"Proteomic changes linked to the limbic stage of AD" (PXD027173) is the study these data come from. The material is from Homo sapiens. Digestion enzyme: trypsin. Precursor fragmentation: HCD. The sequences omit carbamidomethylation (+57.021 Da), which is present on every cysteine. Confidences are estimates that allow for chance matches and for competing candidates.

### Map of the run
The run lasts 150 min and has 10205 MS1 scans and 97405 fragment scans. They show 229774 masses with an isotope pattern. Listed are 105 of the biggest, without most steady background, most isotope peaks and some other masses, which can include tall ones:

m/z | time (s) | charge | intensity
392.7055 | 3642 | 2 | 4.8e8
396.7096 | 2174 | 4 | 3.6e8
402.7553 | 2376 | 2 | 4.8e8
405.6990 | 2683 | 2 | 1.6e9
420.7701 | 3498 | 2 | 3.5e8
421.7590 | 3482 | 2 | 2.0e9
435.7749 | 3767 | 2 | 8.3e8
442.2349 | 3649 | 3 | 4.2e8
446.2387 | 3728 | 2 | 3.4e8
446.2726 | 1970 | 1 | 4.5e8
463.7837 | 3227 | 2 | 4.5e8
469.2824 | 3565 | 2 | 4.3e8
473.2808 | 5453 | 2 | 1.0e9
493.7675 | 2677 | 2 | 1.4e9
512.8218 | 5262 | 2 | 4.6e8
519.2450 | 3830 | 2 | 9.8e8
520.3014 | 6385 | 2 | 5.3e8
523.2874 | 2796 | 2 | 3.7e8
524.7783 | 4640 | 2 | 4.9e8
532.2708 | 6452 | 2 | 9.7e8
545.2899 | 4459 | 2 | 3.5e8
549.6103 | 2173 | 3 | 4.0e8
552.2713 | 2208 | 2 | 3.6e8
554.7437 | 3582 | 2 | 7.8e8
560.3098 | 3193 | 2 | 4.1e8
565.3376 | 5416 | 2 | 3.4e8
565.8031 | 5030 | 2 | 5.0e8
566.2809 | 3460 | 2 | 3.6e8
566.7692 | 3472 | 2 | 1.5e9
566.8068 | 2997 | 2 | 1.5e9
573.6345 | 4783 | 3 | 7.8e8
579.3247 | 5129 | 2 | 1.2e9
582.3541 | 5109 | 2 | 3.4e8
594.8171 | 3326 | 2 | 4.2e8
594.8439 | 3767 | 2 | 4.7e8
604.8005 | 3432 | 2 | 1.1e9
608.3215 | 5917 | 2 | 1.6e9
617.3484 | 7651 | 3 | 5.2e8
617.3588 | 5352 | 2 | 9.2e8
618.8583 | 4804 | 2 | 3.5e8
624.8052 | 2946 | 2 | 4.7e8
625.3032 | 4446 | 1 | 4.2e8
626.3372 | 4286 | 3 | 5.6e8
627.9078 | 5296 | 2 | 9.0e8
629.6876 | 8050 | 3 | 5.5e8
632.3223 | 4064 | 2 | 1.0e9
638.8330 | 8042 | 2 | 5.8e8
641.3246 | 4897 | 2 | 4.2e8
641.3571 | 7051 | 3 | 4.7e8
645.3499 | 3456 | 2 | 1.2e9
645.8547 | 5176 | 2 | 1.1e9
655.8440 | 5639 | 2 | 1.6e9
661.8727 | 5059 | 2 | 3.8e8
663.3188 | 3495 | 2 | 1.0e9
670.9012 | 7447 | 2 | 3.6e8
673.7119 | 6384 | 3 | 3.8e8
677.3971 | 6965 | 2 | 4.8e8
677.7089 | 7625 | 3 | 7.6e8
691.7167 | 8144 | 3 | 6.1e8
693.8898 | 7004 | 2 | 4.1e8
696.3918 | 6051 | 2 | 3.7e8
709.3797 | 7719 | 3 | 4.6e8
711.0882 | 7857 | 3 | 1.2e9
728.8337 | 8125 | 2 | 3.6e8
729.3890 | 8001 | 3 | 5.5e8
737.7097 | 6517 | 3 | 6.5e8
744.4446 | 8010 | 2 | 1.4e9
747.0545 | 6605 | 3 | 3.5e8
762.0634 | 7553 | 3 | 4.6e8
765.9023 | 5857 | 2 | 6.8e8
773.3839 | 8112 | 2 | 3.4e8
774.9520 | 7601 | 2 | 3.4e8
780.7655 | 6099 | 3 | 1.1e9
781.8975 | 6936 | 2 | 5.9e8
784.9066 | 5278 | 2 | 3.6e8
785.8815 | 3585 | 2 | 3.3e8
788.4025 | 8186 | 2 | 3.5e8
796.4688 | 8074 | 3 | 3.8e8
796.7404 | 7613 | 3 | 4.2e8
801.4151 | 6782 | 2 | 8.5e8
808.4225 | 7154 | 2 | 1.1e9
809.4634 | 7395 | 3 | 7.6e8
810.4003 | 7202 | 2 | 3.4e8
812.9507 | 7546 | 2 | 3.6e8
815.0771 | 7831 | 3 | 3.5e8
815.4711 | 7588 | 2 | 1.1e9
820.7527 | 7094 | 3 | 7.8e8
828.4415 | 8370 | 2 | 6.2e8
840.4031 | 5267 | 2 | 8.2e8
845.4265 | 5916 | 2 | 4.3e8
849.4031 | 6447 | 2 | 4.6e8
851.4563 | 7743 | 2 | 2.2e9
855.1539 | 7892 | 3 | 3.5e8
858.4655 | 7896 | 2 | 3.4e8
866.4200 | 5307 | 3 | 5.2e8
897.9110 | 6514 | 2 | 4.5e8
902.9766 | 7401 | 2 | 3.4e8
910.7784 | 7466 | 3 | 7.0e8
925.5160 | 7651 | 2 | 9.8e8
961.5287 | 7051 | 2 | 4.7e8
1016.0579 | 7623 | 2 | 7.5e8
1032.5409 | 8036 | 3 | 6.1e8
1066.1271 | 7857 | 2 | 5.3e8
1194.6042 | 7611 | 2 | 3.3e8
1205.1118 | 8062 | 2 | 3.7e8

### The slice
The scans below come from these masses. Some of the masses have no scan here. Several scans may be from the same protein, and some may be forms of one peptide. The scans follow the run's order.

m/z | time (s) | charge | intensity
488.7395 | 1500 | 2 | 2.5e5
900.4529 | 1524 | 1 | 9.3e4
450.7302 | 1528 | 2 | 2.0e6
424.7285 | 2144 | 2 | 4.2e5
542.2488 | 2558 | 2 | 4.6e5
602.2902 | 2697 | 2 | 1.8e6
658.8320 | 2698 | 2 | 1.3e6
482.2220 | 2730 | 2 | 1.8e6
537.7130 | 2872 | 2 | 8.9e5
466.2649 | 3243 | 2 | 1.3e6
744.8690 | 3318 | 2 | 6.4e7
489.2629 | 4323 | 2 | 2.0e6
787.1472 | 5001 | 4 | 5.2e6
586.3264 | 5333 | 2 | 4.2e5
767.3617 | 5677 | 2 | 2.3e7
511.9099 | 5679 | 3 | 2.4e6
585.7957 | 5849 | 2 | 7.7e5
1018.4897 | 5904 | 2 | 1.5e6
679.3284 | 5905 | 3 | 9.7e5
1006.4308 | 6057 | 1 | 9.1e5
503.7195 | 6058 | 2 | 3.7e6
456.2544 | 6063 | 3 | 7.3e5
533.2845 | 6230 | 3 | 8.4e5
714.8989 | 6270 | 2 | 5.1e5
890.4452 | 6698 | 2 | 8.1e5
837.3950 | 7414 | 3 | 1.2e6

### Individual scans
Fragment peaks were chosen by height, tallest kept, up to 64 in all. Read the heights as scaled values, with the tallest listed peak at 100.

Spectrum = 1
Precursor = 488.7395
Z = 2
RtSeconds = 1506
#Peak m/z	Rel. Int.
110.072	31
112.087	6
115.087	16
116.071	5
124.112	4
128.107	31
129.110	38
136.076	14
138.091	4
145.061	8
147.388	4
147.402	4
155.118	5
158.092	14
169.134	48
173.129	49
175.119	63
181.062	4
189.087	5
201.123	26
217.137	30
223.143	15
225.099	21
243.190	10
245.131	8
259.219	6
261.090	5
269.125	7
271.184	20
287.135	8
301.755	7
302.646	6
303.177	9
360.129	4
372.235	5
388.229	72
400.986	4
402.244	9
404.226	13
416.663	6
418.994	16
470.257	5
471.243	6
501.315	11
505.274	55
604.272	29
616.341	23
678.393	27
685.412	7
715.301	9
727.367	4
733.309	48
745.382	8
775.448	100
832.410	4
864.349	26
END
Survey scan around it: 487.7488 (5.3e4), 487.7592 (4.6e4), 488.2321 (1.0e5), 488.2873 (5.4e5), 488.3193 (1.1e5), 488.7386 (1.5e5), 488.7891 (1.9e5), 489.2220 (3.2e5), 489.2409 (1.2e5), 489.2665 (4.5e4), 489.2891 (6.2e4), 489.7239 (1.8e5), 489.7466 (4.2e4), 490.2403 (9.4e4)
Possible peptides:
1) SGSEDVVQR (confidence 0.90)
Source protein: Maestro heat-like repeat-containing protein family member 1 (MROH1, Q8NDA8)
Assignments: 112.087 (R-NH3 immonium), 145.061 (b2), 158.092 (y1-NH3), 175.119 (y1), 303.177 (y2), 402.244 (y3), 501.315 (y4), 616.341 (y5), 727.367 (y6-H2O), 745.382 (y6), 832.410 (y7)

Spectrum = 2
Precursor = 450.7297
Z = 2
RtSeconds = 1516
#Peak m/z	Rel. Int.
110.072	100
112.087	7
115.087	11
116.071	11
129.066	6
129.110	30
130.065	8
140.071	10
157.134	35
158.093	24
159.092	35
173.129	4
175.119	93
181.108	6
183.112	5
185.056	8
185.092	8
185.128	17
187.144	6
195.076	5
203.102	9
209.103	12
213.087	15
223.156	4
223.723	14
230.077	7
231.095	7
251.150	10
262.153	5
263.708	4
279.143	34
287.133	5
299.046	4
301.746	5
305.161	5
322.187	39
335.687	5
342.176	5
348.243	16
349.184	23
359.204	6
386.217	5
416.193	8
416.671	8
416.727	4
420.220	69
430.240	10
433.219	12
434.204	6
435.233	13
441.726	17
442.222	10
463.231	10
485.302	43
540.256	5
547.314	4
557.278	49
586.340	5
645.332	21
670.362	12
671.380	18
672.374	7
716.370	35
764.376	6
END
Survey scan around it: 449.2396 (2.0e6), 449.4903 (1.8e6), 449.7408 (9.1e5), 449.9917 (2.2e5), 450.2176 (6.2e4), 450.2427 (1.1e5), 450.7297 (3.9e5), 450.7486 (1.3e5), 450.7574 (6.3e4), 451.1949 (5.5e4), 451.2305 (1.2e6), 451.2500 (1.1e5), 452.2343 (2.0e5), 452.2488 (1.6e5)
Possible peptides:
1) ETLHASSR (confidence 0.99)
Source protein: Gamma-aminobutyric acid type B receptor subunit 2 (GABBR2, O75899)
Assignments: 110.072 (H immonium), 112.087 (R-NH3 immonium), 158.093 (y1-NH3), 175.119 (y1), 181.108 (internal-HA-CO), 203.102 (a2), 209.103 (internal-HA), 213.087 (b2-H2O), 223.156 (internal-LH-CO), 231.095 (b2), 251.150 (internal-LH), 262.153 (y2), 279.143 (y5^2), 322.187 (internal-LHA), 335.687 (y6^2), 349.184 (y3), 386.217 (y7^2), 420.220 (y4), 441.726 (prec-H2O^2), 442.222 (prec-NH3^2), 463.231 (b4-H2O), 540.256 (y5-NH3), 557.278 (y5), 670.362 (y6)

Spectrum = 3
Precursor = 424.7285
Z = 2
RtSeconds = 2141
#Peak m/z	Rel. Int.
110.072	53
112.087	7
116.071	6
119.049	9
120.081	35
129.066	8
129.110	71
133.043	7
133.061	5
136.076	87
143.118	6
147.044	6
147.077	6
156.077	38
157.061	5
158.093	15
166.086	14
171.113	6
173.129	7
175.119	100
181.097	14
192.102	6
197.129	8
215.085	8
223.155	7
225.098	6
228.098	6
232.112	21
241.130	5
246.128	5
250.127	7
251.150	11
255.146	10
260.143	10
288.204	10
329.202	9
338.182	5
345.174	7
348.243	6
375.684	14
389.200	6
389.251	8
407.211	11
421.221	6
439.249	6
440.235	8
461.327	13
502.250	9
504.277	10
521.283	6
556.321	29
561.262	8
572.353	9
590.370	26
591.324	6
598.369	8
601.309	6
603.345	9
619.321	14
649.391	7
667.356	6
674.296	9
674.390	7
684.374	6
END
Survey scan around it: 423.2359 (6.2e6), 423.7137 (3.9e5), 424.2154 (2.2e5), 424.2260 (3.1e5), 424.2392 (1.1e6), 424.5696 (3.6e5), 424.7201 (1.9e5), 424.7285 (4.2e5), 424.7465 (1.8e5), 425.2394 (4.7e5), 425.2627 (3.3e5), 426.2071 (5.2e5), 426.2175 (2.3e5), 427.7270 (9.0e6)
Possible peptides:
1) SSAVDTLR (confidence 0.99)
Source protein: Maestro heat-like repeat-containing protein family member 1 (MROH1, Q8NDA8)
Assignments: 112.087 (R-NH3 immonium), 147.077 (a2), 157.061 (b2-H2O), 158.093 (y1-NH3), 175.119 (y1), 228.098 (b3-H2O), 288.204 (y2), 345.174 (b4), 389.251 (y3), 504.277 (y4), 603.345 (y5), 674.390 (y6)

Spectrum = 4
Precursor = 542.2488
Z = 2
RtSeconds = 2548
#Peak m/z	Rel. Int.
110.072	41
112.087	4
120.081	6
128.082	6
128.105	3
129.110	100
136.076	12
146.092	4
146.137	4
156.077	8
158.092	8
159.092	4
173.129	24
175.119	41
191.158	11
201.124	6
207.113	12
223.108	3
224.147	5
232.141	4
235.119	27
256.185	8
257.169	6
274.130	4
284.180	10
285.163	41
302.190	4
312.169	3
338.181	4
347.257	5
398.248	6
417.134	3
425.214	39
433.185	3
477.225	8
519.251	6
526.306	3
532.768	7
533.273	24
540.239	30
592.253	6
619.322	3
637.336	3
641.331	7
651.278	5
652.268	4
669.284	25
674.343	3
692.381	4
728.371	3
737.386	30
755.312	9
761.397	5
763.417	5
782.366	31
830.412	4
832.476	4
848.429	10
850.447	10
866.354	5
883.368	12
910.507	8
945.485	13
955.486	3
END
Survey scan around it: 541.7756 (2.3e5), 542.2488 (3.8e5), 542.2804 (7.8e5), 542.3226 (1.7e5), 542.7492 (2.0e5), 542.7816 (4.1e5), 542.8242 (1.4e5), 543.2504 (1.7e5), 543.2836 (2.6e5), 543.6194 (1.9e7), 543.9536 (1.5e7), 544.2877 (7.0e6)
Possible peptides:
1) TVQYDNMGR (confidence 0.99)
Source protein: Teneurin-4 (TENM4, Q6N022)
Assignments: 112.087 (R-NH3 immonium), 136.076 (Y immonium), 158.092 (y1-NH3), 173.129 (a2), 175.119 (y1), 201.124 (b2), 232.141 (y2), 433.185 (y7-H2O^2), 477.225 (y4), 592.253 (y5), 755.312 (y6), 866.354 (y7-NH3), 883.368 (y7)

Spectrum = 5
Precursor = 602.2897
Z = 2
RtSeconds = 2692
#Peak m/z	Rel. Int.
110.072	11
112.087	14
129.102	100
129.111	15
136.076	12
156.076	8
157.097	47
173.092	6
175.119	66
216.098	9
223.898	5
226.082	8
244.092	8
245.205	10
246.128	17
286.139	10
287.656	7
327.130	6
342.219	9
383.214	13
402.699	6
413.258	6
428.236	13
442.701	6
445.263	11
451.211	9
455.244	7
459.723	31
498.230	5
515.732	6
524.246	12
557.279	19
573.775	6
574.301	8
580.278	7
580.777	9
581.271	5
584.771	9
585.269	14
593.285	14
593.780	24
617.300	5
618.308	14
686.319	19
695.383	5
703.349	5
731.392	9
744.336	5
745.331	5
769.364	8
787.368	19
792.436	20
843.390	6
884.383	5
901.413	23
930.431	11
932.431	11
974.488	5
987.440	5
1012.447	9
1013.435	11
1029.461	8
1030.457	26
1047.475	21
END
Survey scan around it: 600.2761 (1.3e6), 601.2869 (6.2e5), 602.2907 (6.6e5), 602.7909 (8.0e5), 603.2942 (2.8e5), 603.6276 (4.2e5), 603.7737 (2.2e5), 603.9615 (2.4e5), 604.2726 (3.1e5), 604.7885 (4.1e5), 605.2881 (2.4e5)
Possible peptides:
1) GVENTEENRR (confidence 0.99)
Source protein: Fructose-bisphosphate aldolase C (ALDOC, P09972)
Assignments: 112.087 (R-NH3 immonium), 129.102 (a2), 157.097 (b2), 175.119 (y1), 216.098 (internal-NT), 226.082 (internal-EN-H2O), 244.092 (internal-EN), 286.139 (b3), 402.699 (y6^2), 428.236 (y3-NH3), 445.263 (y3), 451.211 (y7-NH3^2), 459.723 (y7^2), 515.732 (y8-NH3^2), 524.246 (y8^2), 557.279 (y4-NH3), 573.775 (y9^2), 574.301 (y4), 593.285 (prec-H2O^2), 593.780 (prec-NH3^2), 686.319 (y5-NH3), 703.349 (y5), 787.368 (y6-NH3), 901.413 (y7-NH3), 1029.461 (b9), 1030.457 (y8-NH3), 1047.475 (y8)

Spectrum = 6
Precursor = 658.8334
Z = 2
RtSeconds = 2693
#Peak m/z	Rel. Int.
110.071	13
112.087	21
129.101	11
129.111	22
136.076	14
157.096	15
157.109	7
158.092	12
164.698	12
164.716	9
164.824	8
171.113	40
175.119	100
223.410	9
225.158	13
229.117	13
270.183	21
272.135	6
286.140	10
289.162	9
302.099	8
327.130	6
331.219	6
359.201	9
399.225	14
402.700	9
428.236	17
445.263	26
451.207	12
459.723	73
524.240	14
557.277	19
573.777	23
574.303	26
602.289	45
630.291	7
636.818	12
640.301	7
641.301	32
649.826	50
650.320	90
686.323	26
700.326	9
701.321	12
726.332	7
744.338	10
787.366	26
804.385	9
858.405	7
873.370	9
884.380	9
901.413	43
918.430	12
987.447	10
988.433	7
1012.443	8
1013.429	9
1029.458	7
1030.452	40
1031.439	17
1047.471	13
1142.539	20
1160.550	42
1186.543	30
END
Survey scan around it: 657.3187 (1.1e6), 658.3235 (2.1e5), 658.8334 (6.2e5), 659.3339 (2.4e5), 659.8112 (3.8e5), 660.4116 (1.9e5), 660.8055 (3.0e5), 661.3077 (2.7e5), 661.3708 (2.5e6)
Against scan 5, this peptide measures about 113.09 Da heavier. The two peak together, so the shorter may have broken off the longer in the ion source. Shared peaks include scan 5's y1, y3, y4, y6^2, y7^2, y8, y8^2 and y9^2. Shifted by that mass: scan 5's b2 to 270.183 (b3 here), b3 to 399.225 (b4 here), b9 to 1142.539 (b10 here).
Possible peptides:
1) IGVENTEENRR (confidence 0.99)
Source protein: Fructose-bisphosphate aldolase C (ALDOC, P09972)
Assignments: 112.087 (R-NH3 immonium), 129.101 (internal-GV-CO), 157.096 (internal-GV), 157.109 (y1-H2O), 158.092 (y1-NH3), 171.113 (b2), 175.119 (y1), 229.117 (internal-VE), 270.183 (b3), 286.140 (internal-GVE), 331.219 (y2), 399.225 (b4), 402.700 (y6^2), 428.236 (y3-NH3), 445.263 (y3), 451.207 (y7-NH3^2), 459.723 (y7^2), 524.240 (y8^2), 557.277 (y4-NH3), 573.777 (y9^2), 574.303 (y4), 602.289 (y10^2), 649.826 (prec-H2O^2), 650.320 (prec-NH3^2), 686.323 (y5-NH3), 726.332 (b7-NH3), 787.366 (y6-NH3), 804.385 (y6), 901.413 (y7-NH3), 918.430 (y7), 1029.458 (y8-H2O), 1030.452 (y8-NH3), 1047.471 (y8), 1142.539 (b10), 1186.543 (y10-NH3)

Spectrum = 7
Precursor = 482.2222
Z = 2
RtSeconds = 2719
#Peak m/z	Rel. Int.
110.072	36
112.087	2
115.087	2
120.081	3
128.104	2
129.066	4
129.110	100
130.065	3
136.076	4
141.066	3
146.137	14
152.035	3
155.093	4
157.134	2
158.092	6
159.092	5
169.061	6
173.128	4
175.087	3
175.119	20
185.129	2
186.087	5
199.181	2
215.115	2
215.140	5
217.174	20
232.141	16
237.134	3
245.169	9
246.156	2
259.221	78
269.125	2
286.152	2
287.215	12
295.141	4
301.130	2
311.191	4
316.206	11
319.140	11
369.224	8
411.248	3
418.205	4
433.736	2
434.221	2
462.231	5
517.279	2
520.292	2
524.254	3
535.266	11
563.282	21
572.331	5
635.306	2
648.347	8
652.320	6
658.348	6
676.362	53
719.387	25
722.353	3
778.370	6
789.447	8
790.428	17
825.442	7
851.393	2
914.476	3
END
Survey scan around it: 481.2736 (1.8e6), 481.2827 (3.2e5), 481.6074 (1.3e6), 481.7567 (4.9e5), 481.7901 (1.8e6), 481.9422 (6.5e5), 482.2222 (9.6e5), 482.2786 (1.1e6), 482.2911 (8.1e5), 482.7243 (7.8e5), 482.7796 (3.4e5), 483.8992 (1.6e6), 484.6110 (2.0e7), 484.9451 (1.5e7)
Possible peptides:
1) GQTCVVHY (confidence 0.45)
Source protein: Peptidyl-prolyl cis-trans isomerase FKBP1A (FKBP1A, P62942) (or a close relative), if the peptide is right
Assignments: 110.072 (H immonium), 136.076 (Y immonium), 158.092 (a2), 169.061 (b2-NH3), 186.087 (b2), 269.125 (b3-H2O), 301.130 (y2-H2O), 319.140 (y2), 418.205 (y3), 517.279 (y4), 778.370 (y6)

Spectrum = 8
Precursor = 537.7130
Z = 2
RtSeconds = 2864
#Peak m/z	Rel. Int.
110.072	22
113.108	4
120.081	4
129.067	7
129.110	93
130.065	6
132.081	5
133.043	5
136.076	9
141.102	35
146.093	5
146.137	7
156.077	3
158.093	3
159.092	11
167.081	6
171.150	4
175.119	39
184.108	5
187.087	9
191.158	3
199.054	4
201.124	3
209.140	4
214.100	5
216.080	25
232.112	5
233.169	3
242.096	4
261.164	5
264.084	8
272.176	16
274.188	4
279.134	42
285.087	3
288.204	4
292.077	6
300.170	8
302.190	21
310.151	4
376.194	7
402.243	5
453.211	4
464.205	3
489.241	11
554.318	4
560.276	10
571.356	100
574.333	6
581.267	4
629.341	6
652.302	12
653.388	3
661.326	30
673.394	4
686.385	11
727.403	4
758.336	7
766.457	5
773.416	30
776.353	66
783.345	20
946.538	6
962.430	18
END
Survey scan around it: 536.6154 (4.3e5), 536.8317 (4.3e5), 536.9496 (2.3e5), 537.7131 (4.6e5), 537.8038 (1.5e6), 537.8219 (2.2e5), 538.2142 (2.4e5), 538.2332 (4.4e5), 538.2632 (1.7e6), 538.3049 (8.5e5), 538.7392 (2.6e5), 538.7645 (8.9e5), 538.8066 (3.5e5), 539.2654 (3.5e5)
Possible peptides:
1) CMMAQYN[+0.9840]R (confidence 0.80)
Source protein: Stress-induced-phosphoprotein 1 (STIP1, P31948), if the peptide is right
Assignments: 133.043 (a1), 136.076 (Y immonium), 158.093 (y1-NH3), 175.119 (y1), 264.084 (a2), 292.077 (b2), 453.211 (y3), 581.267 (y4), 652.302 (y5), 783.345 (y6)

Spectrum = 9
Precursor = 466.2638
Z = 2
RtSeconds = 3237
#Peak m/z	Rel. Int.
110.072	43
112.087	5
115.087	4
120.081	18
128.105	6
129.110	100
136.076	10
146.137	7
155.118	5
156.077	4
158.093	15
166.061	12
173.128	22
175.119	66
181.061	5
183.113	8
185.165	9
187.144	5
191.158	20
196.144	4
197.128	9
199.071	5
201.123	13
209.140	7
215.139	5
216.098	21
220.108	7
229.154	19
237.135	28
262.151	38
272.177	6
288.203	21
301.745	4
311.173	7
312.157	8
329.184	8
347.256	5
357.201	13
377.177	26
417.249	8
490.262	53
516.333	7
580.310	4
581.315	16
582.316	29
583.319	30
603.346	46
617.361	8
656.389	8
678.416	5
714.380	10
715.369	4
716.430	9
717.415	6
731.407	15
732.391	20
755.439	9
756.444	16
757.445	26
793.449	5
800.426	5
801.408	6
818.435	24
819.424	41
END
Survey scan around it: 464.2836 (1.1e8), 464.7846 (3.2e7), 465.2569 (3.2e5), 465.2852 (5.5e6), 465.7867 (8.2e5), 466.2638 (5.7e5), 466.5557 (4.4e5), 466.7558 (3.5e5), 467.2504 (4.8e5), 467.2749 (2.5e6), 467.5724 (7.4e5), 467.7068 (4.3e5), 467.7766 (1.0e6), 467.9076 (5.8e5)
Possible peptides:
1) LSQILSDR (confidence 0.99)
Source protein: Stomatin (STOM, P27105)
Assignments: 112.087 (R-NH3 immonium), 158.093 (y1-NH3), 173.128 (a2), 175.119 (y1), 183.113 (b2-H2O), 201.123 (b2), 311.173 (b3-H2O), 312.157 (b3-NH3), 329.184 (b3), 357.201 (y6-H2O^2), 377.177 (y3), 490.262 (y4), 603.346 (y5), 714.380 (y6-NH3), 731.407 (y6), 800.426 (y7-H2O), 801.408 (y7-NH3), 818.435 (y7)

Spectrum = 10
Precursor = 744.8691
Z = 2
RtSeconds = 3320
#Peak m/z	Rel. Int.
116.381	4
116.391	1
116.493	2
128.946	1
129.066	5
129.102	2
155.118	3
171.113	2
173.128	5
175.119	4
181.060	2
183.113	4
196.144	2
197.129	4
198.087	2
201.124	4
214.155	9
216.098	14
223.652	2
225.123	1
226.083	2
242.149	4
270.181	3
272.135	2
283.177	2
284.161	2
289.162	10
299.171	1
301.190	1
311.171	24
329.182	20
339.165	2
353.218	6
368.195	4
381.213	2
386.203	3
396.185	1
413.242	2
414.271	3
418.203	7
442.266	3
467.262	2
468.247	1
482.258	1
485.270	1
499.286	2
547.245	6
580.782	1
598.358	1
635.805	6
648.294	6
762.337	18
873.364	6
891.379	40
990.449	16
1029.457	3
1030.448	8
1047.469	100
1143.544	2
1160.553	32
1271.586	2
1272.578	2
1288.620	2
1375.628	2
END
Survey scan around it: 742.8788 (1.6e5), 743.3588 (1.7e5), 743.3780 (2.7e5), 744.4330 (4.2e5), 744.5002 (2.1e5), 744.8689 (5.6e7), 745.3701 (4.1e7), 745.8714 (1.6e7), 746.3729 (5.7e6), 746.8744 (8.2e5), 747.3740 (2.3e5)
Possible peptides:
1) LSQIGVENTEENR (confidence 0.99)
Source protein: Fructose-bisphosphate aldolase C (ALDOC, P09972)
Assignments: 171.113 (internal-IG), 173.128 (a2), 175.119 (y1), 183.113 (b2-H2O), 198.087 (internal-SQ-H2O), 201.124 (b2), 214.155 (internal-QI-CO), 216.098 (internal-SQ), 242.149 (internal-QI), 270.181 (internal-IGV), 272.135 (y2-NH3), 289.162 (y2), 299.171 (internal-QIG), 301.190 (a3), 311.171 (b3-H2O), 329.182 (b3), 386.203 (internal-SQIG), 414.271 (a4), 418.203 (y3), 442.266 (b4), 482.258 (b5-NH3), 499.286 (b5), 547.245 (y4), 580.782 (y10^2), 598.358 (b6), 635.805 (y11-H2O^2), 648.294 (y5), 762.337 (y6), 873.364 (y7-H2O), 891.379 (y7), 990.449 (y8), 1029.457 (y9-H2O), 1030.448 (y9-NH3), 1047.469 (y9), 1160.553 (y10), 1271.586 (y11-NH3), 1288.620 (y11)

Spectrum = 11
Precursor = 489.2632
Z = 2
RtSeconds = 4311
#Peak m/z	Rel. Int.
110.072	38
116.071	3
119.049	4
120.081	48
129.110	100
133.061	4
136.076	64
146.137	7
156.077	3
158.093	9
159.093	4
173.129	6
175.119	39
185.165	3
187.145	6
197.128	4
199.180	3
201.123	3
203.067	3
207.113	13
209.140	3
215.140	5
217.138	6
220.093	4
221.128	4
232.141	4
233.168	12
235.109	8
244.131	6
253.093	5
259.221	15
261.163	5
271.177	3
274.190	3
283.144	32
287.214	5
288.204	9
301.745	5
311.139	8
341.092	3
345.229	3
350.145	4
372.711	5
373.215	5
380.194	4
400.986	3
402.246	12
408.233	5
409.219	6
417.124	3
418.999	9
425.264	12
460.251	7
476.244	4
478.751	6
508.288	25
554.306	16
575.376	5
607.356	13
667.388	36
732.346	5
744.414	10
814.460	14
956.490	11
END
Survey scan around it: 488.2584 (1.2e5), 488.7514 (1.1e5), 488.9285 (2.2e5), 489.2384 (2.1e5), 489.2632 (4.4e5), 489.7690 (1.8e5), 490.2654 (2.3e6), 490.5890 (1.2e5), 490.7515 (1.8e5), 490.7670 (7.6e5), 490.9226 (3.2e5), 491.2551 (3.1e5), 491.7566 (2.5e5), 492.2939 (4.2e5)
Possible peptides:
1) YFLEHLR (confidence 0.99)
Source protein: Maestro heat-like repeat-containing protein family member 1 (MROH1, Q8NDA8)
Assignments: 110.072 (H immonium), 120.081 (F immonium), 136.076 (Y immonium), 158.093 (y1-NH3), 175.119 (y1), 261.163 (internal-FL), 271.177 (y2-NH3), 283.144 (a2), 288.204 (y2), 311.139 (b2), 380.194 (internal-LEH), 408.233 (y3-NH3), 425.264 (y3), 554.306 (y4), 667.388 (y5), 814.460 (y6)

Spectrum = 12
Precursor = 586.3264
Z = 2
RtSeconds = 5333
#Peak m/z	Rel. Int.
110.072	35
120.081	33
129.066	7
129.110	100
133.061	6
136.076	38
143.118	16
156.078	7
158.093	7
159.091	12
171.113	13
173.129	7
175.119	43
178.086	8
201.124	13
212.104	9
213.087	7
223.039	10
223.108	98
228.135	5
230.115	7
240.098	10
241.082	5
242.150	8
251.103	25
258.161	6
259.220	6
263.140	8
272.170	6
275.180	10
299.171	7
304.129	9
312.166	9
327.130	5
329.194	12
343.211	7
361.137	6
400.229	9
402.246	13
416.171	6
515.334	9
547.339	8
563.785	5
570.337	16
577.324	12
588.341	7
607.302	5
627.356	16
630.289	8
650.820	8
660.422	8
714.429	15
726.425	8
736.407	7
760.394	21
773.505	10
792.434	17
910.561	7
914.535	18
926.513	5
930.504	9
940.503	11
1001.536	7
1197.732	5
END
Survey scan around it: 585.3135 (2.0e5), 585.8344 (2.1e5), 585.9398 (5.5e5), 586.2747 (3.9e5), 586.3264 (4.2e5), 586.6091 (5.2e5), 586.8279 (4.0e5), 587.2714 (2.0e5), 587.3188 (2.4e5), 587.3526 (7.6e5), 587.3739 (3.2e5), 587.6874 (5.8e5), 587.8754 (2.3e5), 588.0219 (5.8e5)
Possible peptides:
1) QESLQAILNR (confidence 0.90)
Source protein: Microtubule-actin cross-linking factor 1, isoforms 1/2/3/4/5 (MACF1, Q9UPN3)
Assignments: 158.093 (y1-NH3), 175.119 (y1), 230.115 (a2), 240.098 (b2-H2O), 241.082 (b2-NH3), 327.130 (b3-H2O), 402.246 (y3), 515.334 (y4), 577.324 (prec-H2O^2), 714.429 (y6), 914.535 (y8)

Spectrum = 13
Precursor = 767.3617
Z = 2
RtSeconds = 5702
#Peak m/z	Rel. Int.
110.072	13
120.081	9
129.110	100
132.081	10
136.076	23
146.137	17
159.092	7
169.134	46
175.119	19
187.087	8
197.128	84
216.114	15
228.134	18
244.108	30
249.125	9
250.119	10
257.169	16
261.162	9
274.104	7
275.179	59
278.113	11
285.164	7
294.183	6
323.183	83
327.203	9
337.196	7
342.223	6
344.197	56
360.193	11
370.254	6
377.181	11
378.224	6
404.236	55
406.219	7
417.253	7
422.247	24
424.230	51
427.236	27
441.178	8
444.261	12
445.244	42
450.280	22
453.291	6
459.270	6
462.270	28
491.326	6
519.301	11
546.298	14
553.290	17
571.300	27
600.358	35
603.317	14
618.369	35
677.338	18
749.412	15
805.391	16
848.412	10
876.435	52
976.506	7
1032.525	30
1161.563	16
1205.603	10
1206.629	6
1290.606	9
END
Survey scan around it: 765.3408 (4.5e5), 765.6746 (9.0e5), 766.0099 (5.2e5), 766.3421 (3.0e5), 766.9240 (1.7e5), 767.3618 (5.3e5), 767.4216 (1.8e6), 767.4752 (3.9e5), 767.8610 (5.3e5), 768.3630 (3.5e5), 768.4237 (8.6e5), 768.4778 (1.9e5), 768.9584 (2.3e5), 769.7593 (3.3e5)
Possible peptides:
1) GWEEGVAQMSVGQR (confidence 0.99)
Source protein: Peptidyl-prolyl cis-trans isomerase FKBP1A (FKBP1A, P62942)
Assignments: 159.092 (W immonium), 175.119 (y1), 216.114 (a2), 244.108 (b2), 285.164 (y2-H2O), 360.193 (y3), 459.270 (y4), 546.298 (y5), 677.338 (y6), 805.391 (y7), 876.435 (y8), 1032.525 (y10), 1161.563 (y11), 1290.606 (y12)

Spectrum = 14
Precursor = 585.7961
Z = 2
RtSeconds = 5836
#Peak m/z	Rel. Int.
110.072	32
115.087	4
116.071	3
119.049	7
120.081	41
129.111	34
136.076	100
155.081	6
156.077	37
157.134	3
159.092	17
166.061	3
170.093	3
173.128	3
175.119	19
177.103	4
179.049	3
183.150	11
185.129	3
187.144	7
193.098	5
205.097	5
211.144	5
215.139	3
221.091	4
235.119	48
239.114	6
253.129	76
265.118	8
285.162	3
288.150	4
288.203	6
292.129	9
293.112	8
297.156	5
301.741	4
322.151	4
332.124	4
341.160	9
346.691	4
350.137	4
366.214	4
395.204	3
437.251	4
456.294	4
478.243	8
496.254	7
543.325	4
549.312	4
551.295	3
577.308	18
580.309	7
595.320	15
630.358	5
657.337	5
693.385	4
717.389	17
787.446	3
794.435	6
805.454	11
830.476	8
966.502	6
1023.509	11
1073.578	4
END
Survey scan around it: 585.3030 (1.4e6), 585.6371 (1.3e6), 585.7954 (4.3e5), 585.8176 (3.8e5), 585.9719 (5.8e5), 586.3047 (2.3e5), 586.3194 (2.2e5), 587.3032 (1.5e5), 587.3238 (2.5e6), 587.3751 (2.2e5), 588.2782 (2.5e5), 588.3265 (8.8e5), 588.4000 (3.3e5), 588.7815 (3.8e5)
Possible peptides:
1) FGGDTLYELR (confidence 0.90)
Source protein: Arginine-hydroxylase NDUFAF5, mitochondrial (NDUFAF5, Q5TEU4)
Assignments: 120.081 (F immonium), 136.076 (Y immonium), 175.119 (y1), 177.103 (a2), 205.097 (b2), 288.203 (y2), 580.309 (y4), 794.435 (y6), 1023.509 (y9)

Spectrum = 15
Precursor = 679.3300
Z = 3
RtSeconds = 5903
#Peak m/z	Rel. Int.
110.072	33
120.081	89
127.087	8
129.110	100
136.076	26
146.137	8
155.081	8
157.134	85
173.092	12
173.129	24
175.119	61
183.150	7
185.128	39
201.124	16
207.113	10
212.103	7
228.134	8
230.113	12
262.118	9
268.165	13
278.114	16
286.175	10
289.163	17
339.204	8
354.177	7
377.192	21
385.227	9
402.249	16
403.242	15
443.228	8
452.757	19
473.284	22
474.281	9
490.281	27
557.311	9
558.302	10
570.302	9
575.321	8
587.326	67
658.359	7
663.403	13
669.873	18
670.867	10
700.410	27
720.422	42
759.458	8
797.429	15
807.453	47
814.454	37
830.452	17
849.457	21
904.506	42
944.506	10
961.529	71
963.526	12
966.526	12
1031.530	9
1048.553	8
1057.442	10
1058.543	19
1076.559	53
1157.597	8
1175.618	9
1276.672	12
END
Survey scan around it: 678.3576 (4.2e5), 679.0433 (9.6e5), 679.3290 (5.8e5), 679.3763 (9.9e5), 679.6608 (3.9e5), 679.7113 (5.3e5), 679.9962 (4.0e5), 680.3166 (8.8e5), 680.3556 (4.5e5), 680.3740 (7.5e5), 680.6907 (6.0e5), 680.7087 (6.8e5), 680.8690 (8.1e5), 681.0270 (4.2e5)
Possible peptides:
1) LSGGQSEEEASFNLNAINR (confidence 0.99)
Source protein: Fructose-bisphosphate aldolase C (ALDOC, P09972)
Assignments: 120.081 (F immonium), 173.129 (a2), 175.119 (y1), 201.124 (b2), 289.163 (y2), 402.249 (y3), 443.228 (b5), 473.284 (y4), 570.302 (y5-NH3), 587.326 (y5), 700.410 (y6), 797.429 (y7-NH3), 814.454 (y7), 944.506 (y8-NH3), 961.529 (y8), 1031.530 (y9-NH3), 1048.553 (y9), 1057.442 (b11-H2O)

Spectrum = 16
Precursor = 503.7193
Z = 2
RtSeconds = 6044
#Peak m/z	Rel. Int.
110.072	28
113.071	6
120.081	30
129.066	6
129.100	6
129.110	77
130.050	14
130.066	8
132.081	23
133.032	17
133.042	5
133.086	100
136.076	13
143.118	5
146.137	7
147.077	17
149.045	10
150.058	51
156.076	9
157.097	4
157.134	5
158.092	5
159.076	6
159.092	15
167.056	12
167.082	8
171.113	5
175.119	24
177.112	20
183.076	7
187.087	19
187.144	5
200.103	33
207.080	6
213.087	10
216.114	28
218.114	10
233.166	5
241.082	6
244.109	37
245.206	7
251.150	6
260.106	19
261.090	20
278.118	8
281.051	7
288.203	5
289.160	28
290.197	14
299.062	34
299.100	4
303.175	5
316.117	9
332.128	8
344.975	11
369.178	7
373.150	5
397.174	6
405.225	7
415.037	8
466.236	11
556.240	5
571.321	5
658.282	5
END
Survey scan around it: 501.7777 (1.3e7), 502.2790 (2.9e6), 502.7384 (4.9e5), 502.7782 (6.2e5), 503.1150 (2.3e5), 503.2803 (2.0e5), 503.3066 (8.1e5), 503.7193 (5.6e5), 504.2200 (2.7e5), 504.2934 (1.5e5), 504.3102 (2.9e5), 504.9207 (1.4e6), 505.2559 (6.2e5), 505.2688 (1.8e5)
Possible peptides:
1) GWEEGVAQM (confidence 0.99)
Source protein: Peptidyl-prolyl cis-trans isomerase FKBP1A (FKBP1A, P62942)
Assignments: 150.058 (y1), 159.092 (W immonium), 216.114 (a2), 244.109 (b2), 260.106 (y2-H2O), 261.090 (y2-NH3), 278.118 (y2), 332.128 (y3-NH3), 373.150 (b3), 658.282 (b6)

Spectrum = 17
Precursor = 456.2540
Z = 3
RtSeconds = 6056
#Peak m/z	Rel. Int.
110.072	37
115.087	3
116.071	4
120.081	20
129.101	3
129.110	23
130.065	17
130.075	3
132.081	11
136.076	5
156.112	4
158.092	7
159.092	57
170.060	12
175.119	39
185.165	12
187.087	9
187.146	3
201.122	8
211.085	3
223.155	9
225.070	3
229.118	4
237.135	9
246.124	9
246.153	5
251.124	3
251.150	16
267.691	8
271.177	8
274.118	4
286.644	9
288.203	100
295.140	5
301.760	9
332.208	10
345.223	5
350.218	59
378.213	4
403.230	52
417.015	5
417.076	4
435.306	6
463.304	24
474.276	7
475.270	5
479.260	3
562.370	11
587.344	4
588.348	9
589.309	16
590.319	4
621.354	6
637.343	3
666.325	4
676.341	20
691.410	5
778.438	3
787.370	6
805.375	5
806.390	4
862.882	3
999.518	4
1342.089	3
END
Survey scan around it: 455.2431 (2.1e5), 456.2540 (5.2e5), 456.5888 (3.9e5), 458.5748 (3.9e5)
Possible peptides:
1) LVHLVESWDLR (confidence 0.98)
Source protein: Maestro heat-like repeat-containing protein family member 1 (MROH1, Q8NDA8)
Assignments: 110.072 (H immonium), 158.092 (y1-NH3), 159.092 (W immonium), 175.119 (y1), 185.165 (a2), 201.122 (internal-VE-CO), 223.155 (internal-HL-CO), 229.118 (internal-VE), 237.135 (internal-VH), 246.124 (internal-SW-CO), 251.150 (internal-HL), 271.177 (y2-NH3), 274.118 (internal-SW), 286.644 (y4-NH3^2), 288.203 (y2), 332.208 (b3-H2O), 350.218 (b3), 403.230 (y3), 435.306 (a4), 463.304 (b4), 479.260 (internal-HLVE), 562.370 (b5), 589.309 (y4), 676.341 (y5), 691.410 (b6), 778.438 (b7), 787.370 (y6-H2O), 999.518 (y8-H2O)

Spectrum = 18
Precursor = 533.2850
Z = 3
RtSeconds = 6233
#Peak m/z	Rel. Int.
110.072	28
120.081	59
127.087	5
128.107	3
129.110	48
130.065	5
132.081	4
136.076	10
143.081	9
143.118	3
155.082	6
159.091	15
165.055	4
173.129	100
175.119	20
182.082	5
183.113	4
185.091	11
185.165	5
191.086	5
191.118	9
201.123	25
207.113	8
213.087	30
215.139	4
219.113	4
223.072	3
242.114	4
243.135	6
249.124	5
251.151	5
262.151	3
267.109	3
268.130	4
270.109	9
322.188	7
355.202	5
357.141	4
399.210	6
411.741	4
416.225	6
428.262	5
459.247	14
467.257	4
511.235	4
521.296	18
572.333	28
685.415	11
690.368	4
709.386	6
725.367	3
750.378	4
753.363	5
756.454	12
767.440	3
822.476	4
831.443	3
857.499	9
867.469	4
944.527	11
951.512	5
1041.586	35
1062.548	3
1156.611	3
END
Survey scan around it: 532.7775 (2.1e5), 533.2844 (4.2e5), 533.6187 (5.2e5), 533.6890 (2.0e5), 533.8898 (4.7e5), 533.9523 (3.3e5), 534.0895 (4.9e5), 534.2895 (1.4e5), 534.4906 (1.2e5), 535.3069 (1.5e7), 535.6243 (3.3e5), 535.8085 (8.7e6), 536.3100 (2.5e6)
Possible peptides:
1) SLSGPDPSTAILHFR (confidence 0.99)
Source protein: Microsomal glutathione S-transferase 1 (MGST1, P10620)
Assignments: 110.072 (H immonium), 120.081 (F immonium), 127.087 (internal-GP-CO), 155.082 (internal-GP), 173.129 (a2), 175.119 (y1), 183.113 (b2-H2O), 185.091 (internal-PS), 201.123 (b2), 213.087 (internal-PD), 242.114 (internal-SGP), 251.151 (internal-LH), 270.109 (internal-GPD), 322.188 (y2), 357.141 (internal-SGPD), 459.247 (y3), 521.296 (y9^2), 572.333 (y4), 685.415 (y5), 756.454 (y6), 857.499 (y7), 944.527 (y8), 1041.586 (y9), 1156.611 (y10)

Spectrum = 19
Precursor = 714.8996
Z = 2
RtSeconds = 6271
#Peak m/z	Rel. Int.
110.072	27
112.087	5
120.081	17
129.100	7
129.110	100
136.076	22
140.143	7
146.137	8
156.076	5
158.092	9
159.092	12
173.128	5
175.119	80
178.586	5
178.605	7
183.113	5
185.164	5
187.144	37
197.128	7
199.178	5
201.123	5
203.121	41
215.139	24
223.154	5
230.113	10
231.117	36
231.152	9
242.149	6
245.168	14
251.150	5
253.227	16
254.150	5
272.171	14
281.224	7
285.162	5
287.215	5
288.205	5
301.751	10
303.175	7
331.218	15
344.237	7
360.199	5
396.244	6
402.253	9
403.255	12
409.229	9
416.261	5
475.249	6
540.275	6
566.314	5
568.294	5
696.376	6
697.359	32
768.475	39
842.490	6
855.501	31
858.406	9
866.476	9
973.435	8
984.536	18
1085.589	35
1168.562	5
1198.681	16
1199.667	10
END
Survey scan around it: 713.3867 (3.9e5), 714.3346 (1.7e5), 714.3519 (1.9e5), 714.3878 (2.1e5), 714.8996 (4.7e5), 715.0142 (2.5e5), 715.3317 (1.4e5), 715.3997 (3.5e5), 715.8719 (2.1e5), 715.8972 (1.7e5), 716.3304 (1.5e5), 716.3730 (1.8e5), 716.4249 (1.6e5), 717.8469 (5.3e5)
Possible peptides:
1) MVITESPAALQLR (confidence 0.99)
Source protein: Stomatin (STOM, P27105)
Assignments: 112.087 (R-NH3 immonium), 158.092 (y1-NH3), 175.119 (y1), 203.121 (a2), 231.117 (b2), 288.205 (y2), 416.261 (y3), 768.475 (y7), 855.501 (y8), 984.536 (y9), 1085.589 (y10), 1198.681 (y11)

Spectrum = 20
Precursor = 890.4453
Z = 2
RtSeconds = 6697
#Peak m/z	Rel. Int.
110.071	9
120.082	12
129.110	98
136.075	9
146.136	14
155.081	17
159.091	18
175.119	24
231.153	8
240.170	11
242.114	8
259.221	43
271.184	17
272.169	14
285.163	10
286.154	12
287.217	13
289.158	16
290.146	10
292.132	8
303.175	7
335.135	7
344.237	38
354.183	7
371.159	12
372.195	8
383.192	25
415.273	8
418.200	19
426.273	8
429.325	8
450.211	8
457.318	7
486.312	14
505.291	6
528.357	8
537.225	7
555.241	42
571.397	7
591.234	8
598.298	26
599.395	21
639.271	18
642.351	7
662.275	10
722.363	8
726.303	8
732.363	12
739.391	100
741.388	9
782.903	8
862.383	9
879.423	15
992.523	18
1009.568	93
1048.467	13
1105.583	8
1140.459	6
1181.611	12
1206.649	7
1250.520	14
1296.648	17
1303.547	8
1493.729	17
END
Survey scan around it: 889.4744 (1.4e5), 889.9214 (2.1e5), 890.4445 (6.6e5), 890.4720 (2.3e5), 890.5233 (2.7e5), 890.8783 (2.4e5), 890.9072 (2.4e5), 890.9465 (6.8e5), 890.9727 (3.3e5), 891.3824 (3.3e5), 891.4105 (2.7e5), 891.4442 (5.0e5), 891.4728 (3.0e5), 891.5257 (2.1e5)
Possible peptides: no confident match

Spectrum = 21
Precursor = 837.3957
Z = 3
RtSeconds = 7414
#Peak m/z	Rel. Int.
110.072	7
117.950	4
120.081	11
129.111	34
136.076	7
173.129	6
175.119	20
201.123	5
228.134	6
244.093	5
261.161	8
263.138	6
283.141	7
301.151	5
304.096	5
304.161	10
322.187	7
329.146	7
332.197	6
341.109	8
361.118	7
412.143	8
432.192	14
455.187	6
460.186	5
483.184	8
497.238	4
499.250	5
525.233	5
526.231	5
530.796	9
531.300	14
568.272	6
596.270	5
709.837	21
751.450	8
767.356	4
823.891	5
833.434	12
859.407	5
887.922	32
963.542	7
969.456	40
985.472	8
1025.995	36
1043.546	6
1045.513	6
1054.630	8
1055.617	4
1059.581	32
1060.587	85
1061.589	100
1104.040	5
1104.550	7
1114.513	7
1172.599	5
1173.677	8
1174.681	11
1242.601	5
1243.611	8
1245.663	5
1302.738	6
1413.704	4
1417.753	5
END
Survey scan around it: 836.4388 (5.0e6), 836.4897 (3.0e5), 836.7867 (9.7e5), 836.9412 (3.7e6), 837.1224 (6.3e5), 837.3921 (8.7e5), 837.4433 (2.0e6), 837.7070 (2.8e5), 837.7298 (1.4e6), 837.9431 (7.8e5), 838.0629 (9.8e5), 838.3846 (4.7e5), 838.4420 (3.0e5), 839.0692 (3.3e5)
Possible peptides:
1) MGDGVLYGALDCGRPDSLLSEER (confidence 0.99)
Source protein: Vacuolar protein sorting-associated protein 18 homolog (VPS18, Q9P253)
Assignments: 136.076 (Y immonium), 175.119 (y1), 304.096 (b3), 304.161 (y2), 329.146 (internal-GDGV), 361.118 (b4), 432.192 (a5), 460.186 (b5), 709.837 (y12^2), 767.356 (y13^2), 823.891 (y14^2), 833.434 (y7), 859.407 (y15^2), 887.922 (y16^2), 969.456 (y17^2), 1025.995 (y18^2), 1045.513 (y9), 1104.040 (y20^2), 1104.550 (y20^2 M+1)

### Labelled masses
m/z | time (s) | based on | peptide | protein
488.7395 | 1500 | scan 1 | SGSEDVVQR | MROH1
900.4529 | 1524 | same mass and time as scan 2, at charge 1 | ETLHASSR | GABBR2
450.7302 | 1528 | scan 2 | ETLHASSR | GABBR2
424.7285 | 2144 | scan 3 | SSAVDTLR | MROH1
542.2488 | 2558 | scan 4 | TVQYDNMGR | TENM4
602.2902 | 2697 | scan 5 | GVENTEENRR | ALDOC
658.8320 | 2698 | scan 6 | IGVENTEENRR | ALDOC
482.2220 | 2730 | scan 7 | GQTCVVHY (only a guess) | FKBP1A (or a close relative), if the peptide is right
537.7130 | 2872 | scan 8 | CMMAQYN[+0.9840]R (uncertain) | STIP1, if the peptide is right
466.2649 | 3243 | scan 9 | LSQILSDR | STOM
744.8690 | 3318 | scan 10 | LSQIGVENTEENR | ALDOC
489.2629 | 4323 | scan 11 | YFLEHLR | MROH1
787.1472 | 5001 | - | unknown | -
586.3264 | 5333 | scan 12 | QESLQAILNR | MACF1
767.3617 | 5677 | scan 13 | GWEEGVAQMSVGQR | FKBP1A
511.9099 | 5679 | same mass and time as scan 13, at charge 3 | GWEEGVAQMSVGQR | FKBP1A
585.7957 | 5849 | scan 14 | FGGDTLYELR | NDUFAF5
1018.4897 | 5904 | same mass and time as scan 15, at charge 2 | LSGGQSEEEASFNLNAINR | ALDOC
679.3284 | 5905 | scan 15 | LSGGQSEEEASFNLNAINR | ALDOC
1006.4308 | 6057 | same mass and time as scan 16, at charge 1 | GWEEGVAQM | FKBP1A
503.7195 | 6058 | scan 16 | GWEEGVAQM | FKBP1A
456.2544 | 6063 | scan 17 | LVHLVESWDLR | MROH1
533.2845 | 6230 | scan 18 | SLSGPDPSTAILHFR | MGST1
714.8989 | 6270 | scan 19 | MVITESPAALQLR | STOM
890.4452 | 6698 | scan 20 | unknown | -
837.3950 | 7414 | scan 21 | MGDGVLYGALDCGRPDSLLSEER | VPS18

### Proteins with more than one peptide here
- Scans 1, 3, 11 and 17: 4 peptides of Maestro heat-like repeat-containing protein family member 1 (MROH1, Q8NDA8). These scans cover residues 949-955, 1264-1271, 1277-1285 and 1434-1444 of its 1641 residues.
- Scans 5, 6, 10 and 15: 4 peptides of Fructose-bisphosphate aldolase C (ALDOC, P09972). These scans cover residues 44-57 and 271-289 of its 364 residues.
- Scans 9 and 19: 2 peptides of Stomatin (STOM, P27105). These scans cover residues 160-167 and 239-251 of its 288 residues.
- Scans 13 and 16: 2 peptides of Peptidyl-prolyl cis-trans isomerase FKBP1A (FKBP1A, P62942). These scans cover residues 59-72 of its 108 residues. Scan 7 may belong here too.